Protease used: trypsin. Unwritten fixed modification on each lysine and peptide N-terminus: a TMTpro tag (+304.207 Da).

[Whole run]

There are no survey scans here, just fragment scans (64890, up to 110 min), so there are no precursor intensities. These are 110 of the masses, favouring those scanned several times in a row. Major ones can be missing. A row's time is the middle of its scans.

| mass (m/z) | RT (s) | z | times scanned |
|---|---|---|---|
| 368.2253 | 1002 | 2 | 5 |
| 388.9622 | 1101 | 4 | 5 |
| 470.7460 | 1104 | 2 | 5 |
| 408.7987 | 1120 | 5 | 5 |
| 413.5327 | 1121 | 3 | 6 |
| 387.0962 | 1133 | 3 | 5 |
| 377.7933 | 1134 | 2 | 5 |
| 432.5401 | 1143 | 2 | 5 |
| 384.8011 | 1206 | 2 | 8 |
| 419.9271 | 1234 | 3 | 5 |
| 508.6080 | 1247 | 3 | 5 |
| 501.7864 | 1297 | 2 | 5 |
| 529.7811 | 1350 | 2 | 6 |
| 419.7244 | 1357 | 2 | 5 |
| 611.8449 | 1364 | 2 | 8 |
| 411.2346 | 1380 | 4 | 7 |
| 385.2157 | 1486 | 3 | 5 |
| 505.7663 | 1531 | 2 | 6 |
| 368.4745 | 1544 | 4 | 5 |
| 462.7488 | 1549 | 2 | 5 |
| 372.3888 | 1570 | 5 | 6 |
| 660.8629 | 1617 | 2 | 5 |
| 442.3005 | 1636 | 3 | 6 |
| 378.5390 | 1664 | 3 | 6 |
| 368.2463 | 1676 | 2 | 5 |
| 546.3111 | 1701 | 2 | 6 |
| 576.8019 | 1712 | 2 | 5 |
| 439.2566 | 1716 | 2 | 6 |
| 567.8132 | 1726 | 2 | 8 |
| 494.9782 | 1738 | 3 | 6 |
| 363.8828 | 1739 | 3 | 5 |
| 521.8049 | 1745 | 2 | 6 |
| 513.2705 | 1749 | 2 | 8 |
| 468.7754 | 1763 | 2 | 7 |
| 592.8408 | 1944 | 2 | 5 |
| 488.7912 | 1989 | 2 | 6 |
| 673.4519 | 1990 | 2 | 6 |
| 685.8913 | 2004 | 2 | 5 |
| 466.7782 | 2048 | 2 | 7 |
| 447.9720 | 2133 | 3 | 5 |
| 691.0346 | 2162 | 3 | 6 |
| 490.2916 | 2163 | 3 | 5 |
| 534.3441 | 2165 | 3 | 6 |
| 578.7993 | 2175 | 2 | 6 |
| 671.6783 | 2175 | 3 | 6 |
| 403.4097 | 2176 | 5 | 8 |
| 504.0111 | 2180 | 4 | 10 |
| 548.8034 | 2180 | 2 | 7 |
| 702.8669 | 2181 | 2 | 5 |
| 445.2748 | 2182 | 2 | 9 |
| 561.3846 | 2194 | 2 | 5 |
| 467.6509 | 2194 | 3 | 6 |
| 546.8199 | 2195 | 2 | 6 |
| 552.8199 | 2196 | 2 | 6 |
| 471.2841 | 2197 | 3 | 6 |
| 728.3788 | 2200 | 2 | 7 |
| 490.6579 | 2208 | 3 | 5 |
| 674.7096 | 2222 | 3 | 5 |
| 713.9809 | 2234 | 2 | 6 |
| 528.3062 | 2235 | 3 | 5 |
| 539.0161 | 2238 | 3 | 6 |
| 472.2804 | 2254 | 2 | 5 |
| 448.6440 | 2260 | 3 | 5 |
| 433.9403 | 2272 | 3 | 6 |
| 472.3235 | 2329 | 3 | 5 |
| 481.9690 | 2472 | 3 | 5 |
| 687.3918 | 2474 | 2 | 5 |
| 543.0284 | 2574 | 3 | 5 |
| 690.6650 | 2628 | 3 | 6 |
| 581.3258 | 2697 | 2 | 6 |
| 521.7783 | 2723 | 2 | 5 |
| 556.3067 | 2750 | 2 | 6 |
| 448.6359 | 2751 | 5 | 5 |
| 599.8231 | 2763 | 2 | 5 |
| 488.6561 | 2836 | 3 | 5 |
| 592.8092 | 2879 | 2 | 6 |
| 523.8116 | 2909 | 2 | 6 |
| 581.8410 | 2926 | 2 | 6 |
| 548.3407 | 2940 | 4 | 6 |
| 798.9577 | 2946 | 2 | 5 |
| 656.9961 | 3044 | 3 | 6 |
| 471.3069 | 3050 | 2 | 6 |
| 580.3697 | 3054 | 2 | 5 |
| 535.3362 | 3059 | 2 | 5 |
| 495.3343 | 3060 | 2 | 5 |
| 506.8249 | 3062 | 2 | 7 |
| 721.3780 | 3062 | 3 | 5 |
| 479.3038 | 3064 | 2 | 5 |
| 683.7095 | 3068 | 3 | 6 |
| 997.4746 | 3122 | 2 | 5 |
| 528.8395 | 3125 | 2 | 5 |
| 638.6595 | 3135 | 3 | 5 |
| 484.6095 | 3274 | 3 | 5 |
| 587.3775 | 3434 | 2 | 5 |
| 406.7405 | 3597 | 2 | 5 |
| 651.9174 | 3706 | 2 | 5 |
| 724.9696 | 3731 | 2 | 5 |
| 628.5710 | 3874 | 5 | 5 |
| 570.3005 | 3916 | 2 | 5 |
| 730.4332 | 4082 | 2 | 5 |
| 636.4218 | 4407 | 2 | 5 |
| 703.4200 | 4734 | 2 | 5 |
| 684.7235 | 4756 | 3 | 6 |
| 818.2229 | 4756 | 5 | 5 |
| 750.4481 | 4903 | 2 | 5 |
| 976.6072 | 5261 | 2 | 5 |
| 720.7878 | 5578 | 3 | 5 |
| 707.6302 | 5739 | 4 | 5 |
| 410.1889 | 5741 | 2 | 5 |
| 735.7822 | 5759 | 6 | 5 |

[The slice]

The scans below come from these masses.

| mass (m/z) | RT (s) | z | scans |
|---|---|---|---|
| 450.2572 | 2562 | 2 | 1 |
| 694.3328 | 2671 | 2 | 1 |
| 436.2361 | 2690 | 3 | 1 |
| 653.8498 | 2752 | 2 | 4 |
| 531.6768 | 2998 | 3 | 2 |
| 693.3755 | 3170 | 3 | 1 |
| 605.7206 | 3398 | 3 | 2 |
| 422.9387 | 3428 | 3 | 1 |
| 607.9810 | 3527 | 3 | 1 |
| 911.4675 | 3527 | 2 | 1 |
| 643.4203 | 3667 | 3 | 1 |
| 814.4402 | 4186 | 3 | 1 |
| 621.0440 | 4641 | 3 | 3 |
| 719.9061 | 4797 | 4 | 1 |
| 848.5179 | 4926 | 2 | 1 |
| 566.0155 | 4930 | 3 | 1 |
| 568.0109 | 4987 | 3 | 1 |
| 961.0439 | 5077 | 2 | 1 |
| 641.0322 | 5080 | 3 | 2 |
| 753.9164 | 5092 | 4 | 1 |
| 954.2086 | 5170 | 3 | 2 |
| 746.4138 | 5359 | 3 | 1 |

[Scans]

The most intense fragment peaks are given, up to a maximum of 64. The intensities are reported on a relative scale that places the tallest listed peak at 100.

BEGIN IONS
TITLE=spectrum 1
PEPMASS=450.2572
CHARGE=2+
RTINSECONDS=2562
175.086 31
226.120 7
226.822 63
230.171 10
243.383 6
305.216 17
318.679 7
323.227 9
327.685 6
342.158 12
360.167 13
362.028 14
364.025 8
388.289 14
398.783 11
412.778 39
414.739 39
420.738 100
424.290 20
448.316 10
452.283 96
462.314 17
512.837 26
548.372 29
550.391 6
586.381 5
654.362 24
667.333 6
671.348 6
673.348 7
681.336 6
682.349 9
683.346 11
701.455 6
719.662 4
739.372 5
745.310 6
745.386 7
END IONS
Peptide matches: unidentified

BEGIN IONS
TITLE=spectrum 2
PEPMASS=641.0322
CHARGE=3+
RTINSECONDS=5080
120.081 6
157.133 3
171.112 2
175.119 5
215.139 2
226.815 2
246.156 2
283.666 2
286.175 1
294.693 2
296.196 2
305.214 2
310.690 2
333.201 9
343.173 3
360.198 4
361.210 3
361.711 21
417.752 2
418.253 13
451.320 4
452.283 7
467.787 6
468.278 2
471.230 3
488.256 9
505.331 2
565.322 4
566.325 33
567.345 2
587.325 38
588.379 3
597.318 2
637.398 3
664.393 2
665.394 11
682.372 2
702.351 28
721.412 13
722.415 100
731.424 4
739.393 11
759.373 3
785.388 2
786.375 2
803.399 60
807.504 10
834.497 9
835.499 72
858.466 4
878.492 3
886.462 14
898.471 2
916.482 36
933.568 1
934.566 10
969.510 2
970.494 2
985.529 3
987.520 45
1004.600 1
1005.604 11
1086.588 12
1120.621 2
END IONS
Peptide matches:
- FNVGLVAITDVQNAR - 99%
Peak annotations: 722.415 [b4] | 835.499 [b5] | 803.399 [y7] | 987.520 [y9] | 587.325 [y5] | 916.482 [y8] | 566.325 [b2] | 702.351 [y6] | 1086.588 [y10] | 665.394 [b3] | 1005.604 [b7] | 807.504 [a5] | 934.566 [b6] | 488.256 [y4] | 452.283 [b1] | 120.081 [immonium F] | 175.119 [y1] | 360.198 [y3] | 637.398 [a3] | 343.173 [y3-NH3] | 471.230 [y4-NH3] | 171.112 [GL internal] | 969.510 [y9-H2O] | 246.156 [y2] | 786.375 [y7-NH3] | 785.388 [y7-H2O] | 215.139 [IT internal] | 898.471 [y8-H2O] | 305.214 [tag ion] | 970.494 [y9-NH3] | 286.175 [AIT internal]

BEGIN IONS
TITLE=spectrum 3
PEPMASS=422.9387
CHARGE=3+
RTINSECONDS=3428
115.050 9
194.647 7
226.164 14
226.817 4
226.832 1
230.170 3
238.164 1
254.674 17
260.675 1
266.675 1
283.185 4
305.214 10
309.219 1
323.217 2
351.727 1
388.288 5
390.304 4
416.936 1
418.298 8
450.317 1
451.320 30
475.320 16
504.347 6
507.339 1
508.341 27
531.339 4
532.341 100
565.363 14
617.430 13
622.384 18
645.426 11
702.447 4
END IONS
Peptide matches:
- LGGLGGGK - 99%
Peak annotations: 532.341 [b3] | 451.320 [y1] | 508.341 [y2] | 622.384 [y4] | 254.674 [y2++] | 475.320 [b2] | 565.363 [y3] | 226.164 [y1++] | 617.430 [a4] | 645.426 [b4] | 305.214 [tag ion] | 115.050 [GG internal] | 418.298 [b1] | 504.347 [a3] | 702.447 [b5] | 283.185 [y3++] | 390.304 [a1] | 416.936 [p-H2O+++]

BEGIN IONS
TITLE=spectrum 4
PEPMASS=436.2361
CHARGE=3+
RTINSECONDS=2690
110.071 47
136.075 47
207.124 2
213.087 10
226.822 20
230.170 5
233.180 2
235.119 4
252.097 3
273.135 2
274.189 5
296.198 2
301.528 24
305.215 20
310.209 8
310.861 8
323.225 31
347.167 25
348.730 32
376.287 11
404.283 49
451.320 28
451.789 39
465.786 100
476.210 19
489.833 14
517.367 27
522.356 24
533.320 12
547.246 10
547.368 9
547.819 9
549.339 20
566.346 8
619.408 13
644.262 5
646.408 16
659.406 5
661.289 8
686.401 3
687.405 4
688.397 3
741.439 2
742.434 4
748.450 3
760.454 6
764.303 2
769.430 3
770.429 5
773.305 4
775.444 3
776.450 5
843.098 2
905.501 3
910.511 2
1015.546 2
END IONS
Peptide matches:
- VLENAEGDR - 99%
Peak annotations: 404.283 [b1] | 517.367 [b2] | 347.167 [y3] | 305.215 [tag ion] | 476.210 [y4] | 646.408 [b3] | 376.287 [a1] | 547.246 [y5] | 661.289 [y6] | 760.454 [b4] | 644.262 [y6-NH3] | 742.434 [b4-H2O] | 773.305 [y7-NH3]

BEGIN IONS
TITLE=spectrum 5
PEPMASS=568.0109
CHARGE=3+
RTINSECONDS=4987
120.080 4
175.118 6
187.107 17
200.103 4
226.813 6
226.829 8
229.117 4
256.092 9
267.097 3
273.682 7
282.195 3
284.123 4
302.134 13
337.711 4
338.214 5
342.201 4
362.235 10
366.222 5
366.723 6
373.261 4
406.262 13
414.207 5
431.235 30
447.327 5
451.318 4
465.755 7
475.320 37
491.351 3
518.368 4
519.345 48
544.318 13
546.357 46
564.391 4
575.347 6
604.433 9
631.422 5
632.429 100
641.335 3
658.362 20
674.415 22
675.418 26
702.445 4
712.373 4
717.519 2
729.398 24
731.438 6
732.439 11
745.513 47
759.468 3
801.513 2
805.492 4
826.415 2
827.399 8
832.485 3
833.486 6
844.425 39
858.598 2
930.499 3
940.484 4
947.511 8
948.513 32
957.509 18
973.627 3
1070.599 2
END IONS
Peptide matches:
- TLLIIDANLGQAR - 99%
Peak annotations: 632.429 [b3] | 519.345 [b2] | 745.513 [b4] | 844.425 [y8] | 431.235 [y4] | 729.398 [y7] | 658.362 [y6] | 957.509 [y9] | 406.262 [b1] | 544.318 [y5] | 604.433 [a3] | 827.399 [y8-NH3] | 175.118 [y1] | 414.207 [y4-NH3] | 229.117 [ID internal] | 712.373 [y7-NH3] | 940.484 [y9-NH3] | 342.201 [IID internal] | 200.103 [QA internal] | 641.335 [y6-NH3] | 491.351 [a2] | 973.627 [b6] | 717.519 [a4] | 1070.599 [y10] | 858.598 [b5] | 826.415 [y8-H2O]

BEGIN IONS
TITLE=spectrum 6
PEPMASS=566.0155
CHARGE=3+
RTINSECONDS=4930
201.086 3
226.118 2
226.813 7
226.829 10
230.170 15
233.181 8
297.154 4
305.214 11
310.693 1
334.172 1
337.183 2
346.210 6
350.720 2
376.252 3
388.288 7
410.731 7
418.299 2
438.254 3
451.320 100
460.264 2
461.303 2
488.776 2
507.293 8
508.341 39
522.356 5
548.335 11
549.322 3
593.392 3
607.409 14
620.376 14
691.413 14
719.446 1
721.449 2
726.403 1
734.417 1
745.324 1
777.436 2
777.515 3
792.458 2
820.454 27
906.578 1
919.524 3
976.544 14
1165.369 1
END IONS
Peptide matches:
- AMLAEVGLVGK - 99%
Peak annotations: 451.320 [y1] | 508.341 [y2] | 820.454 [b5] | 607.409 [y3] | 976.544 [b7] | 620.376 [b3] | 691.413 [b4] | 305.214 [tag ion] | 507.293 [b2] | 376.252 [b1] | 777.515 [y5] | 201.086 [AE internal] | 919.524 [b6] | 792.458 [a5]

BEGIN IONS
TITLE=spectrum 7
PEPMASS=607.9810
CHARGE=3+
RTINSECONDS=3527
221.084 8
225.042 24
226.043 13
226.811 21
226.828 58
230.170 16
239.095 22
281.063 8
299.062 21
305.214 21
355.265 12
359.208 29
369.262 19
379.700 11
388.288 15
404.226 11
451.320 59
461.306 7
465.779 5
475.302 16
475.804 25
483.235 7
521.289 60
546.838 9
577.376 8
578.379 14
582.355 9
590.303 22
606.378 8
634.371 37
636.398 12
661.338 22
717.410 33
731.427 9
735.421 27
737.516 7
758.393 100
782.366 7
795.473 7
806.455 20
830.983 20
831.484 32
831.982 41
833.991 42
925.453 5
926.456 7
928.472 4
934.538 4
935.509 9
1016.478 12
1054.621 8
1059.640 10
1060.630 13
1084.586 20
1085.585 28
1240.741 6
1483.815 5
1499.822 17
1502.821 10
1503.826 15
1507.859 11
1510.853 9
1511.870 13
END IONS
Peptide matches:
- TDLTAQ(deam)EPAWQTR - 90%
Peak annotations: 758.393 [y6] | 521.289 [b2] | 634.371 [b3] | 717.410 [b4-H2O] | 735.421 [b4] | 590.303 [y4] | 661.338 [y5] | 305.214 [tag ion] | 806.455 [b5] | 1016.478 [y8] | 379.700 [y6++] | 404.226 [y3] | 606.378 [a3] | 483.235 [PAWQ internal]

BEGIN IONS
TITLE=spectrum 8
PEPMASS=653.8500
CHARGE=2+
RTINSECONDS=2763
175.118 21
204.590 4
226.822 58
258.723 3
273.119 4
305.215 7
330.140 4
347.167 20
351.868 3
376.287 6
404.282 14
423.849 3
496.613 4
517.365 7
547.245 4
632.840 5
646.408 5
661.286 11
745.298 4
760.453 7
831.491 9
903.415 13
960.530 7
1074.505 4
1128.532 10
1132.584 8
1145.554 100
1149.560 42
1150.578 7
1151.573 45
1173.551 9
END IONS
The same neutral mass as scan 4, at another charge. Recurring here: that scan's b1, b2, b3, b4, y3, y5 and y6.
Peptide matches:
- VLENAEGDR - 99%
Peak annotations: 175.118 [y1] | 347.167 [y3] | 404.282 [b1] | 903.415 [y8] | 661.286 [y6] | 831.491 [b5] | 1132.584 [b8] | 517.365 [b2] | 760.453 [b4] | 305.215 [tag ion] | 960.530 [b6] | 376.287 [a1] | 646.408 [b3] | 330.140 [y3-NH3] | 273.119 [y2-NH3] | 547.245 [y5]

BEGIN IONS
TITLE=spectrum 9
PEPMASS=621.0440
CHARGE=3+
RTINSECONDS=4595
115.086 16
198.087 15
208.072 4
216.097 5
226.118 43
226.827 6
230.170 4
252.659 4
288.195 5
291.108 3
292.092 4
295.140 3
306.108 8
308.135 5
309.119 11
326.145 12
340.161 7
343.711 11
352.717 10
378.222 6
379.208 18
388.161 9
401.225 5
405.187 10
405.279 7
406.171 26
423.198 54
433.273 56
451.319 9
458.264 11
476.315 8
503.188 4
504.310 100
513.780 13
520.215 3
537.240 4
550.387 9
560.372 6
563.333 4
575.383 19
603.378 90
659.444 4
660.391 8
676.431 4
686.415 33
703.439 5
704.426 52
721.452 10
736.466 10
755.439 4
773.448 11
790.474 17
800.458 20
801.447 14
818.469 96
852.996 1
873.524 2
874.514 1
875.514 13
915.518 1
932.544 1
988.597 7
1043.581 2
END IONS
Peptide matches:
- AAIVTDIHWVK - 90%
Peak annotations: 875.514 [b6] | 736.466 [y3] | 550.387 [y2] | 451.319 [y1] | 988.597 [b7] | 560.372 [b3] | 563.333 [b8++] | 659.444 [b4] | 873.524 [y4]

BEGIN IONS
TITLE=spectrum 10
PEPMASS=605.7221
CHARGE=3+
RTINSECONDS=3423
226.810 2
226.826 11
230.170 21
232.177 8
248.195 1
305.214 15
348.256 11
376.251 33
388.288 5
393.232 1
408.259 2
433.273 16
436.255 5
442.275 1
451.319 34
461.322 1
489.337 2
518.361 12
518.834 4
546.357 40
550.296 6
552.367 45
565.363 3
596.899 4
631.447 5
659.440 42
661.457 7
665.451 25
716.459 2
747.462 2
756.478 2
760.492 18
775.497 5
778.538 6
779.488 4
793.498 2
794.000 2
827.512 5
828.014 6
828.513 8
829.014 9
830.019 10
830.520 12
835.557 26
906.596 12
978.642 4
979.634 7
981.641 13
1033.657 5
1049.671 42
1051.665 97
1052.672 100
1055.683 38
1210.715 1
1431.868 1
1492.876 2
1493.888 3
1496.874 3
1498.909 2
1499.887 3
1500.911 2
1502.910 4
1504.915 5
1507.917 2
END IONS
Peptide matches:
- ALKDTLNK - 75%
Peak annotations: 451.319 [y1] | 376.251 [b1] | 305.214 [tag ion] | 348.256 [a1] | 779.488 [y4] | 518.834 [b4++] | 565.363 [y2] | 489.337 [b2] | 461.322 [b3++]

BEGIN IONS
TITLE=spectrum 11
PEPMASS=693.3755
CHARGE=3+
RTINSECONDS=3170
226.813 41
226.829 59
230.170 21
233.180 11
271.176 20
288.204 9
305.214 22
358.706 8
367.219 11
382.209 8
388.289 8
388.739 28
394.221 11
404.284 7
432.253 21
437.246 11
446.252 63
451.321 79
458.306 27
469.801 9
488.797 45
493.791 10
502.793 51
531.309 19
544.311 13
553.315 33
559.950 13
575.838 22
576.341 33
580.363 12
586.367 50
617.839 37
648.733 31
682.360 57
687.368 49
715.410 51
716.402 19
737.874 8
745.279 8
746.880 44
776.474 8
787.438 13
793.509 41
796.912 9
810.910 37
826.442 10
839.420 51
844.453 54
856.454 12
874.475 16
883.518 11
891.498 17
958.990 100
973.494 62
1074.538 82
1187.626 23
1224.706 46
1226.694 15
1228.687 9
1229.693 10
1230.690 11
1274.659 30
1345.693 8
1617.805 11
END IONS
Peptide matches:
- RGTNASLTEEEQGILR - 99%
Peak annotations: 1074.538 [y9] | 446.252 [b6++] | 973.494 [y8] | 682.360 [b10++] | 844.453 [y7] | 502.793 [b7++] | 715.410 [y6] | 839.420 [b13++] | 586.367 [y5] | 687.368 [p-H2O+++] | 746.880 [b11++] | 810.910 [b12++] | 617.839 [b9++] | 553.315 [b8++] | 1274.659 [y11] | 458.306 [y4] | 1187.626 [y10] | 305.214 [tag ion] | 271.176 [y2-NH3] | 716.402 [b4-NH3] | 891.498 [b6] | 874.475 [b6-NH3] | 787.438 [b5-NH3] | 544.311 [b8-H2O++] | 437.246 [b6-H2O++] | 1617.805 [y15] | 367.219 [b4++] | 394.221 [b5-NH3++] | 493.791 [b7-H2O++] | 826.442 [y7-H2O] | 288.204 [y2] | 1345.693 [y12] | 358.706 [b4-NH3++] | 737.874 [b11-H2O++]

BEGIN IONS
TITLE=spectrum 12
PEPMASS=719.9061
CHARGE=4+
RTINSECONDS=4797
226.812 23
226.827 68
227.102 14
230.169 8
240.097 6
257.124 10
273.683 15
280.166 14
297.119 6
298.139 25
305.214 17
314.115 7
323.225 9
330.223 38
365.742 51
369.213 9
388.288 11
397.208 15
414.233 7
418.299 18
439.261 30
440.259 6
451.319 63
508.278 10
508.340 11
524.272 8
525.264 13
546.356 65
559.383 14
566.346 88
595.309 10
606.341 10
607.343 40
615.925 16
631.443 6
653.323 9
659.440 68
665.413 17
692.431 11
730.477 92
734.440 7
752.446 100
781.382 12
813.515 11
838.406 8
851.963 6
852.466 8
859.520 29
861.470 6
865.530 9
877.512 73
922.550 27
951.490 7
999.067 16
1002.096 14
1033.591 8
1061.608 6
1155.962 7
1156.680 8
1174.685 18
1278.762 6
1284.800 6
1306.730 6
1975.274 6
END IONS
Peptide matches:
- LQLAM(ox)PSLPEAVQQQGISVDK - 99%
Peak annotations: 752.446 [y4] | 730.477 [b4] | 566.346 [y2] | 877.512 [b5] | 659.440 [b3] | 546.356 [b2] | 451.319 [y1] | 922.550 [y6] | 298.139 [PEA internal] | 418.299 [b1] | 1174.685 [b8] | 665.413 [y3] | 305.214 [tag ion] | 397.208 [PEAV internal] | 227.102 [PE internal] | 525.264 [PEAVQ internal] | 813.515 [b5-CH4SO] | 595.309 [PSLPEA internal] | 257.124 [QQ internal] | 653.323 [PEAVQQ internal] | 865.530 [y5] | 1033.591 [y7-NH3] | 852.466 [y13++ iso1] | 524.272 [PSLPE internal] | 1156.680 [b8-H2O] | 734.440 [y4-H2O] | 851.963 [y13++] | 631.443 [a3] | 1306.730 [y9]

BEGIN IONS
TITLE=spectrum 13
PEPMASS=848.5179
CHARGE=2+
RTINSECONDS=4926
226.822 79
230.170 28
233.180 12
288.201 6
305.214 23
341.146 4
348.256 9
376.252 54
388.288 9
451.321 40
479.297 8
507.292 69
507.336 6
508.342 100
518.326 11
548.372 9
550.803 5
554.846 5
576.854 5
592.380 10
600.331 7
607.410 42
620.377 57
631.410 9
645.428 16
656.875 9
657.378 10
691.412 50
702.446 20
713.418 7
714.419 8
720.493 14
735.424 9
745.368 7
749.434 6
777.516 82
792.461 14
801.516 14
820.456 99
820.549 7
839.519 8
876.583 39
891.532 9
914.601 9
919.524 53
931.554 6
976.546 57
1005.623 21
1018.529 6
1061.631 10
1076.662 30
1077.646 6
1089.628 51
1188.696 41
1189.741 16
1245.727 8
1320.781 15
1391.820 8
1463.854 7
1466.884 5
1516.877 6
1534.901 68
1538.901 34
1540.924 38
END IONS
The same neutral mass as scan 6, in a different charge state and at about the same time. Recurring here: that scan's b4, b5, b6, b7, y1, y2, y3 and y5.
Peptide matches:
- AMLAEVGLVGK - 99%
Peak annotations: 508.342 [y2] | 820.456 [b5] | 777.516 [y5] | 507.292 [b2] | 976.546 [b7] | 620.377 [b3] | 376.252 [b1] | 919.524 [b6] | 1089.628 [b8] | 691.412 [b4] | 607.410 [y3] | 1188.696 [b9] | 451.321 [y1] | 876.583 [y6] | 1076.662 [y8] | 305.214 [tag ion] | 1005.623 [y7] | 1189.741 [y9] | 1320.781 [y10] | 792.461 [a5] | 720.493 [y4] | 592.380 [a3] | 1061.631 [a8] | 348.256 [a1] | 891.532 [a6] | 1245.727 [b10] | 839.519 [p-H2O++] | 479.297 [a2]

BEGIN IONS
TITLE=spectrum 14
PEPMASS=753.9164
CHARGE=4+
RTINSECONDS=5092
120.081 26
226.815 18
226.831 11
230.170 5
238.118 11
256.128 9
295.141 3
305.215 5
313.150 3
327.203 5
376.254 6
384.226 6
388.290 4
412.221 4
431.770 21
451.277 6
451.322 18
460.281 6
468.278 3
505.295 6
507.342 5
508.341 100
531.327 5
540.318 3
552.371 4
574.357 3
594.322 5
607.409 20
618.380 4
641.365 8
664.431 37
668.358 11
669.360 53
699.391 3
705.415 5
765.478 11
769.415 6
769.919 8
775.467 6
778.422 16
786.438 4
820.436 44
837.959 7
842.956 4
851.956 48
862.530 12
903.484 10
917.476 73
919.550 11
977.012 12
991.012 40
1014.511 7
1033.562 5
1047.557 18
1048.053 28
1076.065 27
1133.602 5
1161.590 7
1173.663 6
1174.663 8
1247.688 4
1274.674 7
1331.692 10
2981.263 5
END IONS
Peptide matches:
- AEISDPNRPIGTFMFLGPTGVGK - 99%
Peak annotations: 508.341 [y2] | 851.956 [b13++] | 820.436 [b5] | 991.012 [b15++] | 664.431 [y4] | 1048.053 [b16++ iso1] | 1076.065 [b17++] | 120.081 [immonium F] | 431.770 [y6++] | 607.409 [y3] | 1047.557 [b16++] | 451.322 [y1] | 778.422 [b12++] | 862.530 [y6] | 238.118 [GPT-H2O internal] | 765.478 [y5] | 919.550 [y7] | 256.128 [GPT internal] | 769.919 [b12-NH3++] | 1014.511 [b7-NH3] | 505.295 [b2] | 769.415 [b12-H2O++] | 451.277 [y7-H2O++] | 460.281 [y7++] | 376.254 [b1] | 305.215 [tag ion] | 594.322 [b8++] | 705.415 [b4] | 618.380 [b3] | 842.956 [b13-H2O++] | 412.221 [PTGVG internal] | 313.150 [GPTG internal] | 699.391 [b10++]

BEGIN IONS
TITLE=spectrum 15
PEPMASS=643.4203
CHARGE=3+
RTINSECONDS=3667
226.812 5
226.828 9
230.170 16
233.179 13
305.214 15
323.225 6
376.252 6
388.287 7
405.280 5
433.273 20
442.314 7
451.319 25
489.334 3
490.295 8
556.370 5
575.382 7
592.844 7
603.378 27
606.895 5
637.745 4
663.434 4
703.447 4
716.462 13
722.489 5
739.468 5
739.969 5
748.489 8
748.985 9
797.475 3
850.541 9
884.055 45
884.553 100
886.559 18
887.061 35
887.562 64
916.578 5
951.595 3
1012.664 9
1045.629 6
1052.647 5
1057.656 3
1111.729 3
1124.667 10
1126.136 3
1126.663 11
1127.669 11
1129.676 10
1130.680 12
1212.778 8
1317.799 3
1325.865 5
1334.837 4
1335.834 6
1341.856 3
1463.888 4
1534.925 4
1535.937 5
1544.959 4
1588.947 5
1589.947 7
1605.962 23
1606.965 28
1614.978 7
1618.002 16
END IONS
Peptide matches:
- QGLLTVEKK - 90%
Peak annotations: 603.378 [b3] | 451.319 [y1] | 433.273 [b1] | 305.214 [tag ion] | 716.462 [b4] | 748.985 [y8++ iso1] | 1012.664 [y3] | 748.489 [y8++] | 1212.778 [y5] | 490.295 [b2] | 442.314 [y2++] | 575.382 [a3] | 1045.629 [b7] | 606.895 [y5++] | 739.969 [y8-NH3++] | 405.280 [a1] | 739.468 [b8++] | 556.370 [y4++] | 1325.865 [y6] | 916.578 [b6] | 663.434 [y6++] | 637.745 [p-NH3+++] | 1111.729 [y4]

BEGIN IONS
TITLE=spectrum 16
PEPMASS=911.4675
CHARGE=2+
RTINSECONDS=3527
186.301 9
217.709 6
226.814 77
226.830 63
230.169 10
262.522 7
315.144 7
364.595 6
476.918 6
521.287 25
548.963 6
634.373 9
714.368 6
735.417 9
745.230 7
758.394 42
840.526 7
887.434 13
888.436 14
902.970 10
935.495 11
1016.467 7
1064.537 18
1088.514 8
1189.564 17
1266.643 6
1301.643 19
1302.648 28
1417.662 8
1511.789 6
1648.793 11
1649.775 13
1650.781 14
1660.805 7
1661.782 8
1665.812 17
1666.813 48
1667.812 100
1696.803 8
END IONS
Same neutral mass as scan 7, at another charge and at about the same time. Recurring here: scan 7's b2, b3, b4, y6 and y8.
Peptide matches:
- TDLTAQ(deam)EPAWQTR - 99%
Peak annotations: 758.394 [y6] | 1302.648 [y11 iso1] | 521.287 [b2] | 1301.643 [y11] | 1064.537 [b7] | 888.436 [y7 iso1] | 887.434 [y7] | 935.495 [b6] | 634.373 [b3] | 735.417 [b4] | 1016.467 [y8]

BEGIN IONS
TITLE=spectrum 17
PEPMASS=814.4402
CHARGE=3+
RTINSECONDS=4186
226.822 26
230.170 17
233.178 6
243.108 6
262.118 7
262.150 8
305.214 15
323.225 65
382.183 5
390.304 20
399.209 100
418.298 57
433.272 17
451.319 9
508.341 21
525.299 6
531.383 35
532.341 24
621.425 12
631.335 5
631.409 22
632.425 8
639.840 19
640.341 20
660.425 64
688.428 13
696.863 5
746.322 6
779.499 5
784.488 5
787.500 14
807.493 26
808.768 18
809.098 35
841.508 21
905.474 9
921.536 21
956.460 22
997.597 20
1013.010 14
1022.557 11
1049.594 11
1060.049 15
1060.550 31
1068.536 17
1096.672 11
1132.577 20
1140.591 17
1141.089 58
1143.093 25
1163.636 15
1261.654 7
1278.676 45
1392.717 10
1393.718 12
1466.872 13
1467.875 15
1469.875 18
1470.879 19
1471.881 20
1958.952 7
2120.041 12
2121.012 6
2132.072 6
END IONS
Peptide matches:
- VQVDTNNNLNSMWAVK - 35%
Peak annotations: 809.098 [p-NH3+++ iso1] | 532.341 [b2] | 631.409 [b3] | 808.768 [p-NH3+++] | 305.214 [tag ion] | 621.425 [y3] | 451.319 [y1]
Looks chimeric with: GAVVGVGYLGK/2 at m/z 814.50, with 433.272 [b2] | 508.341 [y2] | 688.428 [b5] | 784.488 [y4] | 787.500 [b6] | 841.508 [y5] | 997.597 [y7] | 1096.672 [y8]

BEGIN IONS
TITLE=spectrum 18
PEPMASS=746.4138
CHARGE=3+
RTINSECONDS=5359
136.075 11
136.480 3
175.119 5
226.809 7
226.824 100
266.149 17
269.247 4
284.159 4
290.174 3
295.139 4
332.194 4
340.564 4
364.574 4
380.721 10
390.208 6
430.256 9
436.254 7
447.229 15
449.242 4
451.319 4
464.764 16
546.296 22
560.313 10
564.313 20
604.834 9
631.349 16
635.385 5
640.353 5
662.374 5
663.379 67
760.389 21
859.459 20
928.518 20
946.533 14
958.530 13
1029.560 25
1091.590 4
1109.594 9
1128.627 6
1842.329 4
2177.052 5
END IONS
Peptide matches:
- MQVPVSYVAVVEAIGSQR - 99%
Peak annotations: 663.379 [b3] | 1029.560 [y10] | 546.296 [b2-H2O] | 760.389 [y7] | 859.459 [y8] | 564.313 [b2] | 928.518 [b6-H2O] | 266.149 [PVS-H2O internal] | 631.349 [y6] | 447.229 [y4] | 946.533 [b6] | 958.530 [y9] | 136.075 [immonium Y] | 560.313 [y5] | 1109.594 [b7] | 436.254 [b1] | 1128.627 [y11] | 390.208 [y3] | 175.119 [y1] | 635.385 [a3] | 1091.590 [b7-H2O] | 284.159 [PVS internal]

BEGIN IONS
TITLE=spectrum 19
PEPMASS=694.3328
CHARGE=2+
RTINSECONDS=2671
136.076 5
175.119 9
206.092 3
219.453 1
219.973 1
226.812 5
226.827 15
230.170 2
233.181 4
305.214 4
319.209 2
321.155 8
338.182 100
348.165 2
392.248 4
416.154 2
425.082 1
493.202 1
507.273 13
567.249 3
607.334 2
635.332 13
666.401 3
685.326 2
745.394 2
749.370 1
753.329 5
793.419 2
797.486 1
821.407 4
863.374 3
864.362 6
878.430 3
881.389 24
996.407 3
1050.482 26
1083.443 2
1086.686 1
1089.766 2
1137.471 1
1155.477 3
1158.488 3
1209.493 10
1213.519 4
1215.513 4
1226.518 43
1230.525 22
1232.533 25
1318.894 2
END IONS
Peptide matches:
- SDQWGGDYR - 99%
Peak annotations: 338.182 [y2] | 1050.482 [b7] | 881.389 [y7] | 507.273 [b2] | 635.332 [b3] | 175.119 [y1] | 321.155 [y2-NH3] | 864.362 [y7-NH3] | 136.076 [immonium Y] | 753.329 [y6] | 821.407 [b4] | 305.214 [tag ion] | 392.248 [b1] | 567.249 [y5] | 863.374 [y7-H2O] | 878.430 [b5] | 996.407 [y8] | 607.334 [a3] | 416.154 [WGGD internal] | 793.419 [a4] | 685.326 [p-H2O++] | 493.202 [y4-NH3]

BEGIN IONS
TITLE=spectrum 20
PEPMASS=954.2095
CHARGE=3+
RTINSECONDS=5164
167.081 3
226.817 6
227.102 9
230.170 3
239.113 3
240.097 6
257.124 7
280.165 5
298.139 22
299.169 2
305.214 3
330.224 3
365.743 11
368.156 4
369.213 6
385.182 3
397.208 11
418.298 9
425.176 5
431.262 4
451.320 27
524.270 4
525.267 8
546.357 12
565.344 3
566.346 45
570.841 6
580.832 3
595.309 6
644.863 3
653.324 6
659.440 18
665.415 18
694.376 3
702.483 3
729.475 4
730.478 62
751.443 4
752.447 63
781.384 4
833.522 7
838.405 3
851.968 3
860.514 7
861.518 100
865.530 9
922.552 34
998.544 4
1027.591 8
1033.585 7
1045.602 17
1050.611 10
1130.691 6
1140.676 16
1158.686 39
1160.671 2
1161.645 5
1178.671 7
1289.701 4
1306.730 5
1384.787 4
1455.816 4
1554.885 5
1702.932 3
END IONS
Against scan 12, this peptide measures about 15.99 Da lighter. The peaks in common include scan 12's y1, y2, y3, y4, y5, y6, y9 and y13++. Moved by the same mass: scan 12's b5 to 861.518, b8 to 1158.686.
Peptide matches:
- LQLAMPSLPEAVQQQGISVDK - 99%
Peak annotations: 861.518 [b5] | 752.447 [y4] | 730.478 [b4] | 566.346 [y2] | 1158.686 [b8] | 922.552 [y6] | 451.320 [y1] | 298.139 [PEA internal] | 659.440 [b3] | 665.415 [y3] | 1045.602 [b7] | 1140.676 [b8-H2O] | 546.357 [b2] | 397.208 [PEAV internal] | 1050.611 [y7] | 227.102 [PE internal] | 418.298 [b1] | 865.530 [y5] | 1027.591 [b7-H2O] | 525.267 [PEAVQ internal] | 1033.585 [y7-NH3] | 1178.671 [y8] | 257.124 [QQ internal] | 833.522 [a5] | 653.324 [PEAVQQ internal] | 1130.691 [a8] | 595.309 [PSLPEA internal] | 1554.885 [b12] | 1161.645 [y8-NH3] | 1306.730 [y9] | 1455.816 [b11] | 524.270 [PSLPE internal] | 1289.701 [y9-NH3] | 1384.787 [b10] | 305.214 [tag ion] | 644.863 [y9-H2O++] | 1702.932 [y13] | 702.483 [a4] | 385.182 [QQQ internal] | 851.968 [y13++] | 580.832 [y8-H2O++] | 299.169 [AVQ internal]

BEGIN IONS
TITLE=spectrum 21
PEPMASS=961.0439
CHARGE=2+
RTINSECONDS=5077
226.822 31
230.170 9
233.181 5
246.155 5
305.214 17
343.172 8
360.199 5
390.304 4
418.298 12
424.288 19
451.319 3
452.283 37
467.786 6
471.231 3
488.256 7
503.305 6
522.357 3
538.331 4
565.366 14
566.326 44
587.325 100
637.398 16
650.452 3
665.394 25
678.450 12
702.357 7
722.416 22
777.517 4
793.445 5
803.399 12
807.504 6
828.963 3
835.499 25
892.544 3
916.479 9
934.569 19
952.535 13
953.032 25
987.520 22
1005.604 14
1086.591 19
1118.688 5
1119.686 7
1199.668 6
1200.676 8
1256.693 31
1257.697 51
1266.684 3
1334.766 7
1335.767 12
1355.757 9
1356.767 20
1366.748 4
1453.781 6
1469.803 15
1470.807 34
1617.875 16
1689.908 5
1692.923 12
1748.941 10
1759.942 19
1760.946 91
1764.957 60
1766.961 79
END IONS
The same neutral mass as scan 2, in a different charge state and at about the same time. The peaks in common include that scan's y3, y4, y5, y6, y7, y8, y9 and y10.
Peptide matches:
- FNVGLVAITDVQNAR - 99%
Peak annotations: 587.325 [y5] | 566.326 [b2] | 452.283 [b1] | 1256.693 [y12] | 665.394 [b3] | 835.499 [b5] | 953.032 [p-NH3++ iso1] | 722.416 [b4] | 987.520 [y9] | 934.569 [b6] | 424.288 [a1] | 1086.591 [y10] | 305.214 [tag ion] | 637.398 [a3] | 1469.803 [y14] | 1005.604 [b7] | 952.535 [p-NH3++] | 803.399 [y7] | 916.479 [y8] | 1355.757 [y13] | 1200.676 [y11 iso1] | 343.172 [y3-NH3] | 1334.766 [b10] | 1119.686 [b8 iso1] | 488.256 [y4] | 702.357 [y6] | 807.504 [a5] | 1199.668 [y11] | 360.199 [y3] | 1118.688 [b8] | 246.155 [y2] | 538.331 [a2] | 471.231 [y4-NH3]

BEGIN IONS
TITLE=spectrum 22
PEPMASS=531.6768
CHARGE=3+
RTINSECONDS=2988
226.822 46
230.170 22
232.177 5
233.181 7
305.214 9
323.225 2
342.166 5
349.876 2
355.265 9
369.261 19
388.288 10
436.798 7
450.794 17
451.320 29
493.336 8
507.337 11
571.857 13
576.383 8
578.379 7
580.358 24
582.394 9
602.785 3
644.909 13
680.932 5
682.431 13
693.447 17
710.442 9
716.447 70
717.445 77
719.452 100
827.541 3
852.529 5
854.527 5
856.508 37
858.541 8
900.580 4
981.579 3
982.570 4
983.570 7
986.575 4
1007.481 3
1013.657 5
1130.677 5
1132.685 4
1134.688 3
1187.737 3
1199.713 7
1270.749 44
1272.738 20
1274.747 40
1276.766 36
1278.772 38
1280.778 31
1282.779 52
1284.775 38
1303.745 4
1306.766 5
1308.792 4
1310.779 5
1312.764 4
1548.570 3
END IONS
Peptide matches:
- AQVLALLEK - 80%
Peak annotations: 451.320 [y1] | 580.358 [y2] | 693.447 [y3] | 305.214 [tag ion] | 1013.657 [b7] | 900.580 [b6]

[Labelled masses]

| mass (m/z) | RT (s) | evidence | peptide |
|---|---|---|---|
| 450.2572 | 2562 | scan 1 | unassigned |
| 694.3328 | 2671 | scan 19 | SDQWGGDYR |
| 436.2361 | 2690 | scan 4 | VLENAEGDR |
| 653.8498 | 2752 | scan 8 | VLENAEGDR |
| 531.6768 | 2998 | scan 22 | AQVLALLEK (uncertain) |
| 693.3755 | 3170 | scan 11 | RGTNASLTEEEQGILR |
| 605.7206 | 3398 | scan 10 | ALKDTLNK (uncertain) |
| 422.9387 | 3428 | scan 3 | LGGLGGGK |
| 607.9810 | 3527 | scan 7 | TDLTAQ(deam)EPAWQTR |
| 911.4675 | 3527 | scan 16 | TDLTAQ(deam)EPAWQTR |
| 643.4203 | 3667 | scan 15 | QGLLTVEKK |
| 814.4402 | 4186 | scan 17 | VQVDTNNNLNSMWAVK (only a guess) |
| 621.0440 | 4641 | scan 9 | AAIVTDIHWVK |
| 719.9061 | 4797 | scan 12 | LQLAM(ox)PSLPEAVQQQGISVDK |
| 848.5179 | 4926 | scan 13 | AMLAEVGLVGK |
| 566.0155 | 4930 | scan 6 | AMLAEVGLVGK |
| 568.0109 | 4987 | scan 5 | TLLIIDANLGQAR |
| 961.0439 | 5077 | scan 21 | FNVGLVAITDVQNAR |
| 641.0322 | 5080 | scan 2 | FNVGLVAITDVQNAR |
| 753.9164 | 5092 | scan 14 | AEISDPNRPIGTFMFLGPTGVGK |
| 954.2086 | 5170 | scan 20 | LQLAMPSLPEAVQQQGISVDK |
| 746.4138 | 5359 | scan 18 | MQVPVSYVAVVEAIGSQR |